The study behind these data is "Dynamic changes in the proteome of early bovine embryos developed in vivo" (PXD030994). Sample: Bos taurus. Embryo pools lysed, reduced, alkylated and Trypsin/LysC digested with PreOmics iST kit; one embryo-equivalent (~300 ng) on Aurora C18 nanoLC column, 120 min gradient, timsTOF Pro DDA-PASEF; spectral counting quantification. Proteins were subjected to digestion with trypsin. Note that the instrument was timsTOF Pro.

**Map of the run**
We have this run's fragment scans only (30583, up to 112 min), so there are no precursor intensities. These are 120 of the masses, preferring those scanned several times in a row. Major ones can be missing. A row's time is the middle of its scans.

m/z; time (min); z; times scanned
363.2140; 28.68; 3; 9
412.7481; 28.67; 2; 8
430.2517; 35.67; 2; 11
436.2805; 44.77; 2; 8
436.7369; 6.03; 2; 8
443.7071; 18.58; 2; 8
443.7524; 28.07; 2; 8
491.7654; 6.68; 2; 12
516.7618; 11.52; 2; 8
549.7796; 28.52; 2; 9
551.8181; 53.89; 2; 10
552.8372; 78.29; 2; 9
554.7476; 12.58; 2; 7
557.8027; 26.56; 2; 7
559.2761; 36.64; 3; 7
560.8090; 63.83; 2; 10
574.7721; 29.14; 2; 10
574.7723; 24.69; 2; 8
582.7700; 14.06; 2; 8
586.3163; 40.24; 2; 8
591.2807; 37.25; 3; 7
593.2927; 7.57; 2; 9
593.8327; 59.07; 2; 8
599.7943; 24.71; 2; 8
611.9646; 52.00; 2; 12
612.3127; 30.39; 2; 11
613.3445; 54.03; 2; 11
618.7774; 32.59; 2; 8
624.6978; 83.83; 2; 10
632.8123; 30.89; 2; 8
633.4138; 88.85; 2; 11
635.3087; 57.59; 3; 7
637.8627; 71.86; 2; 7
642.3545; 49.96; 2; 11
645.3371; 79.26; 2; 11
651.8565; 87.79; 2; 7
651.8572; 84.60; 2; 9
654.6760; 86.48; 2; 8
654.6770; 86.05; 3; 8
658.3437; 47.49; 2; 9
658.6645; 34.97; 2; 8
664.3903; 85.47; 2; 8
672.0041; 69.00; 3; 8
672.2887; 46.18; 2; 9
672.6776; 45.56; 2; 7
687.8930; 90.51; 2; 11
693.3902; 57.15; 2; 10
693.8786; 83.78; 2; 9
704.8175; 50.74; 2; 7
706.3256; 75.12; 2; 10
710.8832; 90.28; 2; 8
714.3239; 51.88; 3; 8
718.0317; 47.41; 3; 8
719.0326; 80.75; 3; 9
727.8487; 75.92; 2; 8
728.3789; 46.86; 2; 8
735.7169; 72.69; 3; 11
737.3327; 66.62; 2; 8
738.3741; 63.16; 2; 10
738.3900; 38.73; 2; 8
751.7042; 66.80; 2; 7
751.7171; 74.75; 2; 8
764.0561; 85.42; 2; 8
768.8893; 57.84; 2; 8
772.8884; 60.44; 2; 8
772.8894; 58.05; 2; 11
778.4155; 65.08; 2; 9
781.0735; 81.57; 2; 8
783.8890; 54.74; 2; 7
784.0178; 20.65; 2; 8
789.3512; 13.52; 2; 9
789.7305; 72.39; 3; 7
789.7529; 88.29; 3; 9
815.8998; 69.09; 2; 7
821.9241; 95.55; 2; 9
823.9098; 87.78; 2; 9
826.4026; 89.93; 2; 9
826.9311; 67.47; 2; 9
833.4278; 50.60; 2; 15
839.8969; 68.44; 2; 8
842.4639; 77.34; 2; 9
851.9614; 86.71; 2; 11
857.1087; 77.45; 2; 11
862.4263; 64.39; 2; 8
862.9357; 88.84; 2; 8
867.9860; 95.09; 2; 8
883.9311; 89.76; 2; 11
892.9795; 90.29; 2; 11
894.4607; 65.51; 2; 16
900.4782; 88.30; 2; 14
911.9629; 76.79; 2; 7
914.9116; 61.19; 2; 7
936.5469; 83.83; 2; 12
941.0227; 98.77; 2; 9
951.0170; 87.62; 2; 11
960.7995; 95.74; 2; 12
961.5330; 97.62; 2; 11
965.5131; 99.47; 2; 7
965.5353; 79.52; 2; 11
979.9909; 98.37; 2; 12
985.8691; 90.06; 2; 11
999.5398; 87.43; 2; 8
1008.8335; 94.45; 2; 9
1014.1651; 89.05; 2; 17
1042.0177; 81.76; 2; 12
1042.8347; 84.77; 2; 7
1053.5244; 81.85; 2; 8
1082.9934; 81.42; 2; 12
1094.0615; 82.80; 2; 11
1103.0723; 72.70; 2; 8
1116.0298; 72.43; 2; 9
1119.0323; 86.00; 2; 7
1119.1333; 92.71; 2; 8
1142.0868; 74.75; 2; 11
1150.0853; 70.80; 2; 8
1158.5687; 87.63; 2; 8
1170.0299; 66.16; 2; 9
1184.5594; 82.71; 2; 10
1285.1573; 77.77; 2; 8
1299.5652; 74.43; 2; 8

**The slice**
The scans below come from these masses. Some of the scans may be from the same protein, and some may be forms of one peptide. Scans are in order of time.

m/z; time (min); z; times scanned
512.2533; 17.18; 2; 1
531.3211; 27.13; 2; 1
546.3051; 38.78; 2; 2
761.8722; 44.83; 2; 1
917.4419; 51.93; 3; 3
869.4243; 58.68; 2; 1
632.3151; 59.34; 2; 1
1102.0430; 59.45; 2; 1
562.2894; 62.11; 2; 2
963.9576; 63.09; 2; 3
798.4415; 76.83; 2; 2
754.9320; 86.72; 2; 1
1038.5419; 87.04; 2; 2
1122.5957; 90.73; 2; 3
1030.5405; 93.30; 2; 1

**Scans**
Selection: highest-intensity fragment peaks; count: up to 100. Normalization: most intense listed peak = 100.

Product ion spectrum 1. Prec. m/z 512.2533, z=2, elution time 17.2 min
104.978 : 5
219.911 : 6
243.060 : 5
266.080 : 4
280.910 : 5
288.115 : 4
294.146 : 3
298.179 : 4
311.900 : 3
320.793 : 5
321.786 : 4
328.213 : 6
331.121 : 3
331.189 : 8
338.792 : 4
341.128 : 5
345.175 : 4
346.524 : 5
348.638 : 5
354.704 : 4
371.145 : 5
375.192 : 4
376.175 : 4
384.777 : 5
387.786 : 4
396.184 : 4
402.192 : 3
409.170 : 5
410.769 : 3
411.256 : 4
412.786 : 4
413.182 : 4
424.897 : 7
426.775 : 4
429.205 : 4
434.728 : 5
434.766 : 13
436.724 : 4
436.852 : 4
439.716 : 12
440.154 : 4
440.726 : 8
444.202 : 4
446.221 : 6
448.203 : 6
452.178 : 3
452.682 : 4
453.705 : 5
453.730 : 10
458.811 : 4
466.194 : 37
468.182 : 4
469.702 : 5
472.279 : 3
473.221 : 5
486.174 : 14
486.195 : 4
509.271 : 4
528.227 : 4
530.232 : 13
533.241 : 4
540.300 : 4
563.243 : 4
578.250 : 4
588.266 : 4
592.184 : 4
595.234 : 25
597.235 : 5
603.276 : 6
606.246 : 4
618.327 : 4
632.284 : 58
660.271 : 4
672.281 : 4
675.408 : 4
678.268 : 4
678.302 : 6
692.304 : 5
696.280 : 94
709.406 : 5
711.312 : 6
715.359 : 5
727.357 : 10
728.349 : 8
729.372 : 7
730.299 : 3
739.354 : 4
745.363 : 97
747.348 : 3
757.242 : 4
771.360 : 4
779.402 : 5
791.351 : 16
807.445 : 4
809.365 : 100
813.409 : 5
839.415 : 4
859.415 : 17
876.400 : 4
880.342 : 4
Candidates:
- TLLTEGM(+15.99)DK, probability 0.99
From: UDP-glucose ceramide glucosyltransferase-like 1 (UGGT2, A0AAA9RVW3)
Annotated peaks: y3 = 409.170 | y4 = 466.194 | y5 = 595.234 | y6 = 696.280 | y7 = 809.365 | y3-CH4SO = 345.175 | y4-CH4SO = 402.192 | y6-CH4SO = 632.284 | y6-H2O = 678.268 | y7-CH4SO = 745.363 | y7-H2O = 791.351 | y7-H2O++ = 396.184 | b4-H2O = 411.256 | b5-H2O = 540.300 | internal TEG = 288.115

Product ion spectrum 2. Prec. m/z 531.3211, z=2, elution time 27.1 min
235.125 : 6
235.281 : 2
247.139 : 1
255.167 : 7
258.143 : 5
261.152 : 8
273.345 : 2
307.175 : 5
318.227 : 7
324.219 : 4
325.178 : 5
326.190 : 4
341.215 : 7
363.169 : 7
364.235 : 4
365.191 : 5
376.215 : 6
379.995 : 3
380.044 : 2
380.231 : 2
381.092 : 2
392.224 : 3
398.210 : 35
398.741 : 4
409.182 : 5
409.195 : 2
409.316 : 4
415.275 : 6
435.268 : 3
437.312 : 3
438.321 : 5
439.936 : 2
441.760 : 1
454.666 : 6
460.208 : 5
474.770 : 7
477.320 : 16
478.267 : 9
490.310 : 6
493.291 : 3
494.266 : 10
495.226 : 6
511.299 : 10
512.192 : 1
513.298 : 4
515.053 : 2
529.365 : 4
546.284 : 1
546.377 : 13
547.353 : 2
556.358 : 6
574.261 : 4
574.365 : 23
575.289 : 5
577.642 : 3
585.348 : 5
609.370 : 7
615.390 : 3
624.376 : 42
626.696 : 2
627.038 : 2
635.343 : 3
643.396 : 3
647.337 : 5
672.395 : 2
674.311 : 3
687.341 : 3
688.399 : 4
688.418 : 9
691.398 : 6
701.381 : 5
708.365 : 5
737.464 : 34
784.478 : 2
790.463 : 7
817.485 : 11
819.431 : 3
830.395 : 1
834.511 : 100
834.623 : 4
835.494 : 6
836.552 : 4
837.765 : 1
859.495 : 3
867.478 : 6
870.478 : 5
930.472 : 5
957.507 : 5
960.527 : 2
Candidates:
- INPLILHNK, probability 0.99
From: UDP-glucose ceramide glucosyltransferase-like 1 (UGGT2, A0AAA9RVW3)
Annotated peaks: y2 = 261.152 | y3 = 398.210 | y4 = 511.299 | y5 = 624.376 | y6 = 737.464 | y7 = 834.511 | b3 = 325.178 | y4-NH3 = 494.266 | y7-NH3 = 817.485 | b3-H2O = 307.175 | b7-NH3 = 784.478 | internal LHN = 365.191 | internal PLILH = 574.365

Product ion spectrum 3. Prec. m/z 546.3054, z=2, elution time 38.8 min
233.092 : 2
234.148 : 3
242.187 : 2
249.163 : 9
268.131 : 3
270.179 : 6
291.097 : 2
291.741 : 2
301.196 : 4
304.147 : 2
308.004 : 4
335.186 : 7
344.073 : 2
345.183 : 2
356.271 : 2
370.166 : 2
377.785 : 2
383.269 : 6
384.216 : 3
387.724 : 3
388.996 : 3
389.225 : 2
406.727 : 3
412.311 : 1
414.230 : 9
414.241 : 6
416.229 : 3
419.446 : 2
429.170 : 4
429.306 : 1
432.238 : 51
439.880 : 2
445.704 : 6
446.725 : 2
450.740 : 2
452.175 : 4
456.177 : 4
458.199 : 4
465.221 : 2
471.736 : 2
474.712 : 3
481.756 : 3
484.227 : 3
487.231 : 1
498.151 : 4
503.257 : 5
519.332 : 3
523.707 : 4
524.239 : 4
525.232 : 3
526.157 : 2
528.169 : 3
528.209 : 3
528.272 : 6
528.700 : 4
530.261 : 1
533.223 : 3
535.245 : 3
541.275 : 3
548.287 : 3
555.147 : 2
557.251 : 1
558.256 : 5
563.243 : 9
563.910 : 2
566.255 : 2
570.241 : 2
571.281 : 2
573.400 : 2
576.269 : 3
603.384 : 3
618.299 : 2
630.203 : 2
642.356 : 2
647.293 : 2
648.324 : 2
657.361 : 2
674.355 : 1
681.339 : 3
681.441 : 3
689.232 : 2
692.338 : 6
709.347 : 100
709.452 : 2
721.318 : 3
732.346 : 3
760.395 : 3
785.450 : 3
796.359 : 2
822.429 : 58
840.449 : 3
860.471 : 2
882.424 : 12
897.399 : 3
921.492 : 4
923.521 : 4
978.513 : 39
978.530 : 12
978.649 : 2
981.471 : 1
Candidates:
- LGVIYNPTSK, probability 0.99
From: UDP-glucose ceramide glucosyltransferase-like 1 (UGGT2, A0AAA9RVW3)
Annotated peaks: y2 = 234.148 | y3 = 335.186 | y4 = 432.238 | y6 = 709.347 | y7 = 822.429 | y8 = 921.492 | y9 = 978.530 | b3 = 270.179 | b4 = 383.269 | y4-H2O = 414.230 | y5-H2O = 528.272 | y6-NH3 = 692.338 | b6-H2O = 642.356 | b8-H2O = 840.449 | a3 = 242.187

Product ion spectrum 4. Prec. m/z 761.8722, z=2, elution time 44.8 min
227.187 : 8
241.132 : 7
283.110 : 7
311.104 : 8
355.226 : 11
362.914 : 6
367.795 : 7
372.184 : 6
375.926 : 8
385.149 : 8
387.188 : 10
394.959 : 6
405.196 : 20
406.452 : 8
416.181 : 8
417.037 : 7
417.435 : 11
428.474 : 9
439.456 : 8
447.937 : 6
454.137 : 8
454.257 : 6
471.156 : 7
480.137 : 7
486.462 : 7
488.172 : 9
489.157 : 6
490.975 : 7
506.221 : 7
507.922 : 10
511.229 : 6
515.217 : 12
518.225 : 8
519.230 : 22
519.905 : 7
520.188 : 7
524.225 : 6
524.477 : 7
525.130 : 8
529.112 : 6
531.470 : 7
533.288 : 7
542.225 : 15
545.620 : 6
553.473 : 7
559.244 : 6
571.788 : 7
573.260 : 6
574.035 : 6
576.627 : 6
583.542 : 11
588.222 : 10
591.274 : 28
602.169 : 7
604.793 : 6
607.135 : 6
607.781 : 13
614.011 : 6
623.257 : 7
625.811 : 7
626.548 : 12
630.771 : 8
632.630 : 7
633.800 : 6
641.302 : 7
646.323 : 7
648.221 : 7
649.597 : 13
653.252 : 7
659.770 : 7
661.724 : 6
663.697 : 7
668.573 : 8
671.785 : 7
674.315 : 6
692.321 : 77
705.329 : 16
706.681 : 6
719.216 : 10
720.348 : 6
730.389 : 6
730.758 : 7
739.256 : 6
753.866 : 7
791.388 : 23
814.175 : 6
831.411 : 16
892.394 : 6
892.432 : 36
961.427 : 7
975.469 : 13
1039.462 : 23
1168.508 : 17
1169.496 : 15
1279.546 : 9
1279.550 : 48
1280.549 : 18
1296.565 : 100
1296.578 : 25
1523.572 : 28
Candidates:
- LIQEM(+15.99)TVTWEEK, probability 0.99
From: Kinesin family member 13B (KIF13B, A0A3Q1NM85)
Annotated peaks: y3 = 405.196 | y4 = 591.274 | y5 = 692.321 | y6 = 791.388 | y7 = 892.432 | y8 = 1039.462 | y9 = 1168.508 | y10 = 1296.578 | y11++ = 705.329 | b7 = 831.411 | y3-H2O = 387.188 | y4-H2O = 573.260 | y5-H2O = 674.315 | y8-CH4SO = 975.469 | y8-H2O++ = 511.229 | y10-NH3 = 1279.550 | internal IQEM(+15.99) = 518.225 | y10-NH3 13C = 1280.549

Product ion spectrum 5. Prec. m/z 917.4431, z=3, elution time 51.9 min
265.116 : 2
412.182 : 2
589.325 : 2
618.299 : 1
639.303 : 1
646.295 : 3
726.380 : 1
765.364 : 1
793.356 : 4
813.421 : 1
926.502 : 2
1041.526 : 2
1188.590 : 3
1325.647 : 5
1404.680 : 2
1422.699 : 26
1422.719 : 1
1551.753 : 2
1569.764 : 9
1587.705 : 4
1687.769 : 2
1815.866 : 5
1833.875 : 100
Candidates: no peptide assigned

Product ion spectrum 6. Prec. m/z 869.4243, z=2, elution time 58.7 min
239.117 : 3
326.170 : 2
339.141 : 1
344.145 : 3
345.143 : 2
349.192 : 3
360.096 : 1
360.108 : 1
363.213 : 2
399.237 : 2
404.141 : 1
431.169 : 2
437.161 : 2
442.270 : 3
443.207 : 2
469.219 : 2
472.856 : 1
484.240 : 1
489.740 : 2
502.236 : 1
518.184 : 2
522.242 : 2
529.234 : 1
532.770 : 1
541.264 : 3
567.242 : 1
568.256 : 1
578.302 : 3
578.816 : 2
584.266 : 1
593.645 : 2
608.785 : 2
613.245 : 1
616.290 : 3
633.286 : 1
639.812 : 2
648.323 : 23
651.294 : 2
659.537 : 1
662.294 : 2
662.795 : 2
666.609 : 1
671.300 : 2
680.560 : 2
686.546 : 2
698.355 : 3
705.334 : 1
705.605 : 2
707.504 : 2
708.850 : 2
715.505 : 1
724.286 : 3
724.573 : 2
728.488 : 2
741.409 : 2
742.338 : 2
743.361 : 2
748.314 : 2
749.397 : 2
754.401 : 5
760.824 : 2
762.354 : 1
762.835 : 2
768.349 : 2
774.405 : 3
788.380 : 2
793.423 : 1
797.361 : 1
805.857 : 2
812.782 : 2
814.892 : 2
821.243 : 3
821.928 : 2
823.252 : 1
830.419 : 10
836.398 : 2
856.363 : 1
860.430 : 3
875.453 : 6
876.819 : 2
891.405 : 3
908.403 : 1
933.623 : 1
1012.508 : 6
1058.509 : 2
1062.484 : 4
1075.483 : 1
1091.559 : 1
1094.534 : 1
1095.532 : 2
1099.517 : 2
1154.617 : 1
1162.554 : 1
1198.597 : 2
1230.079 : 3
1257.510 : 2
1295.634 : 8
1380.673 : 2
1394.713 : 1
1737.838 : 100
Candidates:
- DDIVPWHTSVQVADR, probability 0.99
From: Palmitoyl-protein thioesterase ABHD10, mitochondrial (ABHD10, Q5E9H9)
Annotated peaks: y7 = 774.405 | y8 = 875.453 | y9 = 1012.508 | y10 = 1198.597 | y11 = 1295.634 | y11++ = 648.323 | y12 = 1394.713 | y13++ = 754.401 | b3 = 344.145 | b4 = 443.207 | b11++ = 639.812 | p-H2O++ = 860.430 | p = 1737.838

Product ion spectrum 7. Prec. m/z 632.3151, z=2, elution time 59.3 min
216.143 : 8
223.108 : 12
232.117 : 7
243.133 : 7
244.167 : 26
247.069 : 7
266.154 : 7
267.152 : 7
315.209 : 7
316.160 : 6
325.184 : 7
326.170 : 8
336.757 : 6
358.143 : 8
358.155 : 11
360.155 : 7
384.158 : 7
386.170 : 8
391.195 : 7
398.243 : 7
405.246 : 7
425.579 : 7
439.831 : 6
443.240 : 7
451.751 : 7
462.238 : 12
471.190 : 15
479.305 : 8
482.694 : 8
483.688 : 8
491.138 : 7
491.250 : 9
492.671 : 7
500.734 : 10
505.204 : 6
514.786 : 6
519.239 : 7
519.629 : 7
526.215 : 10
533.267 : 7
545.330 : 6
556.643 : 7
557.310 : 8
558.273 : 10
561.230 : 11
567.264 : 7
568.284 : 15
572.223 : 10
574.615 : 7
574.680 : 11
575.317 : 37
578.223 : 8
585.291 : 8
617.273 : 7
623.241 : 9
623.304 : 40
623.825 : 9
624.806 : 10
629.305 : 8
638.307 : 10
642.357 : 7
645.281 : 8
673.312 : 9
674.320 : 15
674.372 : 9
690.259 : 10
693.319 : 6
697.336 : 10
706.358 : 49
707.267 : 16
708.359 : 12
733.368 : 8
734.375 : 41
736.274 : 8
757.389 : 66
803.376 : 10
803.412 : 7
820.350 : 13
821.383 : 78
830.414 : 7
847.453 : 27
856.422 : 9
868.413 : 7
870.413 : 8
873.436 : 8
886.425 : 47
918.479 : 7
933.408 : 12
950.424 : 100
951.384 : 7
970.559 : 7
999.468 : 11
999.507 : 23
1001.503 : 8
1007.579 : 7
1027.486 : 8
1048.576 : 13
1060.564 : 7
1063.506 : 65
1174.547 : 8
Candidates:
- TVIEDMLAM(+15.99)PK, probability 0.99
From: Growth arrest specific 1 (GAS1, A0AAA9TIF5)
Annotated peaks: y2 = 244.167 | y3 = 391.195 | y4 = 462.238 | y5 = 575.317 | y6 = 706.358 | y7 = 821.383 | y8 = 950.424 | y9 = 1063.506 | b5 = 558.273 | b8 = 873.436 | y6-CH4SO = 642.357 | y7-CH4SO = 757.389 | y7-H2O = 803.376 | y8-CH4SO = 886.425 | y8-NH3 = 933.408 | y9-CH4SO = 999.507 | p-H2O++ = 623.304 | internal IED = 358.155 | internal DML = 360.155

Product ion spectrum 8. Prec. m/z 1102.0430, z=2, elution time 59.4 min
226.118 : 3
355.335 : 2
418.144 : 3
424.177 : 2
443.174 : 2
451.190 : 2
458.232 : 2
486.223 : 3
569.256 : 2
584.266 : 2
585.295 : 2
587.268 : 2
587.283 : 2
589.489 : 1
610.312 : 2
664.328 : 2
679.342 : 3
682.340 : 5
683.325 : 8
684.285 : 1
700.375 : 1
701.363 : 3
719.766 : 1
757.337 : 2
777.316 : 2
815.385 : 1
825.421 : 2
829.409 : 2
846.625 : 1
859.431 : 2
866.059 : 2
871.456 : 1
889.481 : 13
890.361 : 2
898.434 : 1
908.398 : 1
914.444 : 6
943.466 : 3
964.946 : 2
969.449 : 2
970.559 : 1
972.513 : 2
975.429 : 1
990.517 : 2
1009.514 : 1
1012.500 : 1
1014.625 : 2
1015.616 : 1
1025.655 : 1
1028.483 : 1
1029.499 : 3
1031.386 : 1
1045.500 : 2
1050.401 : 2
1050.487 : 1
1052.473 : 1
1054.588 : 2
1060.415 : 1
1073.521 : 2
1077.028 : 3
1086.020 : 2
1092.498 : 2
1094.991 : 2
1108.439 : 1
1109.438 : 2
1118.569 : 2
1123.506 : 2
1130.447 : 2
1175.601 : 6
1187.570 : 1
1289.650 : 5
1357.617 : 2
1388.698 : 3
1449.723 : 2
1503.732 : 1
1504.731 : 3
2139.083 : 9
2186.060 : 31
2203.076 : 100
Candidates:
- GQSVNTIDVNGQTPLM(+15.99)LSANK, probability 0.99
From: Palmitoyltransferase (ZDHHC13, A0A3Q1LVW6)
Annotated peaks: y6 = 679.342 | y8 = 889.481 | y9 = 990.517 | y10 = 1118.569 | y11 = 1175.601 | y12 = 1289.650 | y13 = 1388.698 | y14 = 1503.732 | y16++ = 859.431 | y19++ = 1009.514 | y20++ = 1073.521 | b5 = 486.223 | b6 = 587.283 | b7 = 700.375 | b8 = 815.385 | b9 = 914.444 | b10 = 1028.483 | y8-H2O = 871.456 | y9-H2O = 972.513 | b6-H2O = 569.256 | b7-H2O = 682.340 | b7-NH3 = 683.325 | a5 = 458.232 | p = 2203.076

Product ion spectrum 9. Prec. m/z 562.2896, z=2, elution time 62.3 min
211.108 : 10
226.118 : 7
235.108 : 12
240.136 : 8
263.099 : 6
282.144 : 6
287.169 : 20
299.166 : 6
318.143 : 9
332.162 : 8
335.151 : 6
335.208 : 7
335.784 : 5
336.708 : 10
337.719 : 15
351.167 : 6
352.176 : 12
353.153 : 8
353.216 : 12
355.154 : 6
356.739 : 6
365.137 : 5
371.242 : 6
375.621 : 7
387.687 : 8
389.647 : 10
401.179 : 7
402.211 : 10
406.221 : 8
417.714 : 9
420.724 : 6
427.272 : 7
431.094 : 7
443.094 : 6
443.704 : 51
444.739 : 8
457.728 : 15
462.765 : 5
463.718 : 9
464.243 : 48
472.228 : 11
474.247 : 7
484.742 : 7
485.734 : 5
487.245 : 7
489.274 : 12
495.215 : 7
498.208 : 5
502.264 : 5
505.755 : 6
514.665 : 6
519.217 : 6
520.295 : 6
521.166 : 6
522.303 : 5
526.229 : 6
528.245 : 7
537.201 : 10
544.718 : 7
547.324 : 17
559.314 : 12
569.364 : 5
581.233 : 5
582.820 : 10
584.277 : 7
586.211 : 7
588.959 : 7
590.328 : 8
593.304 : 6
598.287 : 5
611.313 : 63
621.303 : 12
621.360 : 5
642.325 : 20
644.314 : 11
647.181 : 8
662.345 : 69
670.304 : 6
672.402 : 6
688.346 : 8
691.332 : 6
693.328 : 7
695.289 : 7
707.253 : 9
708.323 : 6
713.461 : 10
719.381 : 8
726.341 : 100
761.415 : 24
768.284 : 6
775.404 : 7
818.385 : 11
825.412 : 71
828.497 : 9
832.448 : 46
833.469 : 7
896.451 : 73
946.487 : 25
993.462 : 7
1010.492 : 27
Candidates:
- INAVDFLM(+15.99)GK, probability 0.99
From: UDP-glucose ceramide glucosyltransferase-like 1 (UGGT2, A0AAA9RVW3)
Annotated peaks: y3 = 351.167 | y4 = 464.243 | y5 = 611.313 | y6 = 726.341 | y7 = 825.412 | y8 = 896.451 | y9 = 1010.492 | y9++ = 505.755 | b3 = 299.166 | y3-CH4SO = 287.169 | y6-CH4SO = 662.345 | y6-H2O = 708.323 | y7-CH4SO = 761.415 | y8-CH4SO = 832.448 | y9-CH4SO = 946.487 | y9-NH3 = 993.462 | b2-NH3 = 211.108 | b3-NH3 = 282.144 | b6-H2O = 642.325

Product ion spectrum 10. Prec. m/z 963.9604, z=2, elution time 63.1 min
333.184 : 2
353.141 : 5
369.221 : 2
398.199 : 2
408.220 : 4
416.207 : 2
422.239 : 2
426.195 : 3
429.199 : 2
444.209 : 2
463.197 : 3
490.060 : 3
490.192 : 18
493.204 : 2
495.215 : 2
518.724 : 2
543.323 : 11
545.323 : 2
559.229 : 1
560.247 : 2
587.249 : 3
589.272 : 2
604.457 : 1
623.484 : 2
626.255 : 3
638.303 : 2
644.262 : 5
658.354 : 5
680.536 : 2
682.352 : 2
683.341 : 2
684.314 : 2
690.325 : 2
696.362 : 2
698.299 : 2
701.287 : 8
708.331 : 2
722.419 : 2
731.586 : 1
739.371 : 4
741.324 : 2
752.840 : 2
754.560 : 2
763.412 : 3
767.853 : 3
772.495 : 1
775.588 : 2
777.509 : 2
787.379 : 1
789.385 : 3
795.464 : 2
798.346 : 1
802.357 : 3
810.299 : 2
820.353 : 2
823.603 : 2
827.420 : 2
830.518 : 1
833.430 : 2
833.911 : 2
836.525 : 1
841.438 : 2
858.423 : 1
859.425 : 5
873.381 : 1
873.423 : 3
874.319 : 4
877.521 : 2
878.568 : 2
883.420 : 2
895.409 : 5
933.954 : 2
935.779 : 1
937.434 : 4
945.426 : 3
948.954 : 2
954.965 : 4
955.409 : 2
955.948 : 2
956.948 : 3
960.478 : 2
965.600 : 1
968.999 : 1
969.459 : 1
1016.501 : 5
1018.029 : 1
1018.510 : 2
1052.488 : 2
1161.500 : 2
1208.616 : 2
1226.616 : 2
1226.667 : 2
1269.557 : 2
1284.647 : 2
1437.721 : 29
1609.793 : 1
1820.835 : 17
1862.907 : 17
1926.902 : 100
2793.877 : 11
Candidates:
- M(+15.99)LGGDPGGPLGTAEDPLASR, probability 0.99
From: Kinesin family member 13B (KIF13B, A0A3Q1NM85)
Annotated peaks: y3 = 333.184 | y5 = 543.323 | y6 = 658.354 | y7 = 787.379 | y8 = 858.423 | y10 = 1016.501 | y12 = 1226.616 | y15 = 1437.721 | y17 = 1609.793 | y18++ = 833.911 | b5 = 490.192 | b6 = 587.249 | b7 = 644.262 | b8 = 701.287 | b9 = 798.346 | b14 = 1269.557 | y12-H2O = 1208.616 | b5-CH4SO = 426.195 | b7-H2O = 626.255 | p-H2O++ = 954.965 | p = 1926.902 | internal PGGPL = 422.239

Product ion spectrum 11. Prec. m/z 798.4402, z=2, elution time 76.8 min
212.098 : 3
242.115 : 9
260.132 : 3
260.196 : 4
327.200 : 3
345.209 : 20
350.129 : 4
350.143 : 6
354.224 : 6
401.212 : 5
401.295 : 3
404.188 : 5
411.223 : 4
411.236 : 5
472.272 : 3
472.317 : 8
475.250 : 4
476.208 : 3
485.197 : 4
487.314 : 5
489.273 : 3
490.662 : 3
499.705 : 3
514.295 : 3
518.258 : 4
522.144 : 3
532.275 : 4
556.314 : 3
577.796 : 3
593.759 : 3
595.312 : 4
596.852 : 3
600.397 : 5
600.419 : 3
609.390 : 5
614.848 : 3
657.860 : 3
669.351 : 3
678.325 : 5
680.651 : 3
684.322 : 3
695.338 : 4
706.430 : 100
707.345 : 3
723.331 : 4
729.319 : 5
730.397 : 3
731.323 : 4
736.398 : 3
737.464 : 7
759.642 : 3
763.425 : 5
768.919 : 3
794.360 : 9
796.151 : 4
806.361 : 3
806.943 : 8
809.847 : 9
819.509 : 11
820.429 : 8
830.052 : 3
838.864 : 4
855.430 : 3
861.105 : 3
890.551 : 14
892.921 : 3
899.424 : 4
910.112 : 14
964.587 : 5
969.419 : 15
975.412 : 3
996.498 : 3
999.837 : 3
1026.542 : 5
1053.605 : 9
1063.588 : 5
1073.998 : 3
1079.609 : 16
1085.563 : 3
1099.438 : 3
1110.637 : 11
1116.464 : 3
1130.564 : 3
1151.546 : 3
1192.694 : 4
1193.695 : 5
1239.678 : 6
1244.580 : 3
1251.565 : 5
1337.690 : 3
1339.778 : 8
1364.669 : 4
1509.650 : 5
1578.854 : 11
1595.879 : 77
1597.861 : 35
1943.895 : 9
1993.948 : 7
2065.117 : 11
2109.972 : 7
Candidates:
- AGQFLDNLHINLLK, probability 0.90
From: UDP-glucose ceramide glucosyltransferase-like 1 (UGGT2, A0AAA9RVW3)
Annotated peaks: y2 = 260.196 | y4 = 487.314 | y5 = 600.397 | y6 = 737.464 | y8 = 964.587 | y9 = 1079.609 | y10 = 1192.694 | y10++ = 596.852 | y11 = 1339.778 | b4 = 404.188 | b9 = 996.498 | b7-NH3 = 729.319 | p = 1595.879 | y10 13C = 1193.695

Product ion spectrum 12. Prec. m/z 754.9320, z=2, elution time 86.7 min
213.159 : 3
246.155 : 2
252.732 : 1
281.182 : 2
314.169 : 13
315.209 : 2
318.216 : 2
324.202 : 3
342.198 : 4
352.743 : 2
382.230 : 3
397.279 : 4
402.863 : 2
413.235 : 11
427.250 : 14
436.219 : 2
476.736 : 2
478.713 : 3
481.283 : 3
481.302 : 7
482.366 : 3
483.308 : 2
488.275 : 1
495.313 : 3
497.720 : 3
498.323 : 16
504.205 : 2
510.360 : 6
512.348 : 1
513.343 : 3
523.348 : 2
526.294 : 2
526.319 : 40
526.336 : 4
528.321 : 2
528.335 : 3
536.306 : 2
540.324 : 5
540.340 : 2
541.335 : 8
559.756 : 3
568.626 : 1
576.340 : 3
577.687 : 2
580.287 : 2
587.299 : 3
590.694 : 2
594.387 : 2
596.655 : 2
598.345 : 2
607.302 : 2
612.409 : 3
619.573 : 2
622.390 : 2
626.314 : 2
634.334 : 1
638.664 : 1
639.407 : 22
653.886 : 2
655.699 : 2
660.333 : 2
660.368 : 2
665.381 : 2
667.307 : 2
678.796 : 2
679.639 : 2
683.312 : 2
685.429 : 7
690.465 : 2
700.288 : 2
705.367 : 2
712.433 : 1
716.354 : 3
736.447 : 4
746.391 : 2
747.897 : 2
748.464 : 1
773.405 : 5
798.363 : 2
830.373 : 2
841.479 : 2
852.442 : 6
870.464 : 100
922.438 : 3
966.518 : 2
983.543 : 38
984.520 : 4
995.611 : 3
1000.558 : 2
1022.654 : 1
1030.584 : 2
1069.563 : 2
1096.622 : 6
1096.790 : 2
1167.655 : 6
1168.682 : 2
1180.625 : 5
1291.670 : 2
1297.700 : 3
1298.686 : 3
Candidates:
- VLEALLPLGDLEAR, probability 0.99
From: Fatty acid synthase (FASN, Q71SP7)
Annotated peaks: y2 = 246.155 | y4 = 488.275 | y6 = 660.333 | y7 = 773.405 | y8 = 870.464 | y9 = 983.543 | y10 = 1096.622 | y11 = 1167.655 | b2 = 213.159 | b3 = 342.198 | b4 = 413.235 | b5 = 526.319 | b6 = 639.407 | b7 = 736.447 | y8-H2O = 852.442 | y9-NH3 = 966.518 | a5 = 498.323 | internal LEA = 314.169 | internal LEAL = 427.250

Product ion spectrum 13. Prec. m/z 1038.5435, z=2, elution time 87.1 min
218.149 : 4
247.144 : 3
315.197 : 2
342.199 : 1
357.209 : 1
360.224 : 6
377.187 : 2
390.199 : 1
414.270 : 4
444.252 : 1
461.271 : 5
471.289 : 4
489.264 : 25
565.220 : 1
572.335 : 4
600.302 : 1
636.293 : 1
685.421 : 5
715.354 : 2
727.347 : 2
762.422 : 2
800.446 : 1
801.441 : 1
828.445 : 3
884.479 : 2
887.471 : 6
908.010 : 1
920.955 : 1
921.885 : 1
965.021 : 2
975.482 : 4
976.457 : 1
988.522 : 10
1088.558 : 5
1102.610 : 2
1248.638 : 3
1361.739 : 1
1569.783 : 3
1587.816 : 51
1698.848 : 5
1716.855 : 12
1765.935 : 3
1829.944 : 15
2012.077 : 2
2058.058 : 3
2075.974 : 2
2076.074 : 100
Candidates:
- FVLEPELM(+15.99)LTSDITGPVAK, probability 0.99
From: UDP-glucose ceramide glucosyltransferase-like 1 (UGGT2, A0AAA9RVW3)
Annotated peaks: y2 = 218.149 | y4 = 414.270 | y5 = 471.289 | y6 = 572.335 | y7 = 685.421 | y8 = 800.446 | y9 = 887.471 | y9++ = 444.252 | y10 = 988.522 | y12 = 1248.638 | y13 = 1361.739 | y15 = 1587.816 | y16 = 1716.855 | y17 = 1829.944 | y18++ = 965.021 | b2 = 247.144 | b3 = 360.224 | b4 = 489.264 | b6 = 715.354 | b7 = 828.445 | b8 = 975.482 | b9 = 1088.558 | y15-H2O = 1569.783 | y16-H2O = 1698.848 | y17-CH4SO = 1765.935 | a4 = 461.271 | p = 2076.074 | internal VLE = 342.199 | internal PELM(+15.99)L = 600.302

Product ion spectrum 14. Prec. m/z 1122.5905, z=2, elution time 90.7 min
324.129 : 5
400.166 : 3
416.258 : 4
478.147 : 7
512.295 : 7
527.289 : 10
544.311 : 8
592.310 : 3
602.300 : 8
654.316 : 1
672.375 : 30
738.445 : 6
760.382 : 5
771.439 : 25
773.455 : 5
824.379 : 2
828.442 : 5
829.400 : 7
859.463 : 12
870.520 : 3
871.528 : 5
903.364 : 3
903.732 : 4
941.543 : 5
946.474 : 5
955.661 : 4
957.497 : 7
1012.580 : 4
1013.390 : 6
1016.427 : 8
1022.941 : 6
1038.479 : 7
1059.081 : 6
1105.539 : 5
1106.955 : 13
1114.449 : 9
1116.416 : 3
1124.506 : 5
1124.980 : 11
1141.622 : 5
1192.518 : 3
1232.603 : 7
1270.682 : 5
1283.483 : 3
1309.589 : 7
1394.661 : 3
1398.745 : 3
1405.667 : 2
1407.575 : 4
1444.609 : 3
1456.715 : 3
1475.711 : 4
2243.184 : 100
Candidates:
- GAGSSIFILEQEAAVVQQIQR, probability 0.90
From: Alpha-L-iduronidase (IDUA, E1BDR2)
Annotated peaks: y3 = 416.258 | y4 = 544.311 | y5 = 672.375 | y6 = 771.439 | y8 = 941.543 | y9 = 1012.580 | y10 = 1141.622 | b12 = 1232.603 | y4-NH3 = 527.289 | b10-H2O = 957.497 | b15-NH3 = 1456.715

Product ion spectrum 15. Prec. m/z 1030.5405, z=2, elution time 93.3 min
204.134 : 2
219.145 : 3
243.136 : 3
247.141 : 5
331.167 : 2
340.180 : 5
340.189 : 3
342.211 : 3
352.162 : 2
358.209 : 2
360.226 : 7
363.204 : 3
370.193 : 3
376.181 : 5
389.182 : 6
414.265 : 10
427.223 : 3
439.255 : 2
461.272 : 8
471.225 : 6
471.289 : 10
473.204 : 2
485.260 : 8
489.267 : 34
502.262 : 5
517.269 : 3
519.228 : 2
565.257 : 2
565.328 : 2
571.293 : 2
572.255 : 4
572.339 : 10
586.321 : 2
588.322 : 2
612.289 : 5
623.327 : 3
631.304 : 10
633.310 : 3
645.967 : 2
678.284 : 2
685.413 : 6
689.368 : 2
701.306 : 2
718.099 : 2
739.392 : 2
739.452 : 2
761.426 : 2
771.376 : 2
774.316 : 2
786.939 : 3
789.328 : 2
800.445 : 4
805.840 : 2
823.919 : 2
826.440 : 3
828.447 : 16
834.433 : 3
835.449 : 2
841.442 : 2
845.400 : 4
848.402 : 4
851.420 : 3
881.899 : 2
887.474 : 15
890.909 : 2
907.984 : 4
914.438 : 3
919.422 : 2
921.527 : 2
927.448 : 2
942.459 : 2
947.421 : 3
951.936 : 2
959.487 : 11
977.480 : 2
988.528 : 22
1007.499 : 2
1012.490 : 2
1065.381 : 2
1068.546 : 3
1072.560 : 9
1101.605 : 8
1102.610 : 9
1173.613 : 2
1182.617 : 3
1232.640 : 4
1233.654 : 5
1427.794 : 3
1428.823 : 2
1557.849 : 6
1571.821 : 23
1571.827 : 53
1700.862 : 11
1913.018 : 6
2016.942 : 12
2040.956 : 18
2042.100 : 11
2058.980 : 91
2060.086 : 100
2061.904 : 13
Relative to scan 13, this peptide measures about 16.01 Da lighter. Shared peaks include scan 13's b7, y4, y5, y6, y7, y8, y9 and y10. Moved by the same mass: that scan's b8 to 959.487, b9 to 1072.560, y12 to 1232.640, y15 to 1571.827, y16 to 1700.862.
Candidates:
- FVLEPELMLTSDITGPVAK, probability 0.99
From: UDP-glucose ceramide glucosyltransferase-like 1 (UGGT2, A0AAA9RVW3)
Annotated peaks: y4 = 414.265 | y5 = 471.289 | y6 = 572.339 | y7 = 685.413 | y8 = 800.445 | y9 = 887.474 | y10 = 988.528 | y11 = 1101.605 | y12 = 1232.640 | y15 = 1571.827 | y16 = 1700.862 | y18 = 1913.018 | b2 = 247.141 | b3 = 360.226 | b4 = 489.267 | b5 = 586.321 | b7 = 828.447 | b8 = 959.487 | b9 = 1072.560 | b10 = 1173.613 | b3-H2O = 342.211 | b14-H2O = 1571.821 | a2 = 219.145 | a4 = 461.272 | p = 2060.086 | internal VLEP = 439.255 | internal PELM = 471.225 | y11 13C = 1102.610

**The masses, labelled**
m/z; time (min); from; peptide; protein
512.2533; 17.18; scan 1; TLLTEGM(+15.99)DK; UGGT2
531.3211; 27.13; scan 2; INPLILHNK; UGGT2
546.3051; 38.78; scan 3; LGVIYNPTSK; UGGT2
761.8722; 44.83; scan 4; LIQEM(+15.99)TVTWEEK; KIF13B
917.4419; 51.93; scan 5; no label; -
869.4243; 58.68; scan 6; DDIVPWHTSVQVADR; ABHD10
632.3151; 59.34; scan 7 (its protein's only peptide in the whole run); TVIEDMLAM(+15.99)PK; GAS1 (rests on one peptide)
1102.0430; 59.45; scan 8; GQSVNTIDVNGQTPLM(+15.99)LSANK; ZDHHC13
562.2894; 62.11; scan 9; INAVDFLM(+15.99)GK; UGGT2
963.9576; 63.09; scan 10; M(+15.99)LGGDPGGPLGTAEDPLASR; KIF13B
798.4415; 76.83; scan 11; AGQFLDNLHINLLK; UGGT2
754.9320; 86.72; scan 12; VLEALLPLGDLEAR; FASN
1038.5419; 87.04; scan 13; FVLEPELM(+15.99)LTSDITGPVAK; UGGT2
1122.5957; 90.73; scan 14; GAGSSIFILEQEAAVVQQIQR; IDUA
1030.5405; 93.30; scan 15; FVLEPELMLTSDITGPVAK; UGGT2

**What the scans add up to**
- Scans 1, 2, 3, 9, 11, 13 and 15: 6 peptides of UDP-glucose ceramide glucosyltransferase-like 1 (UGGT2, A0AAA9RVW3). These scans cover residues 92-105, 663-672, 679-687, 770-779, 827-835 and 1014-1032 of its 1517 residues.
- Scans 4 and 10: 2 peptides of Kinesin family member 13B (KIF13B, A0A3Q1NM85). These scans cover residues 540-551 and 1835-1854 of its 2018 residues.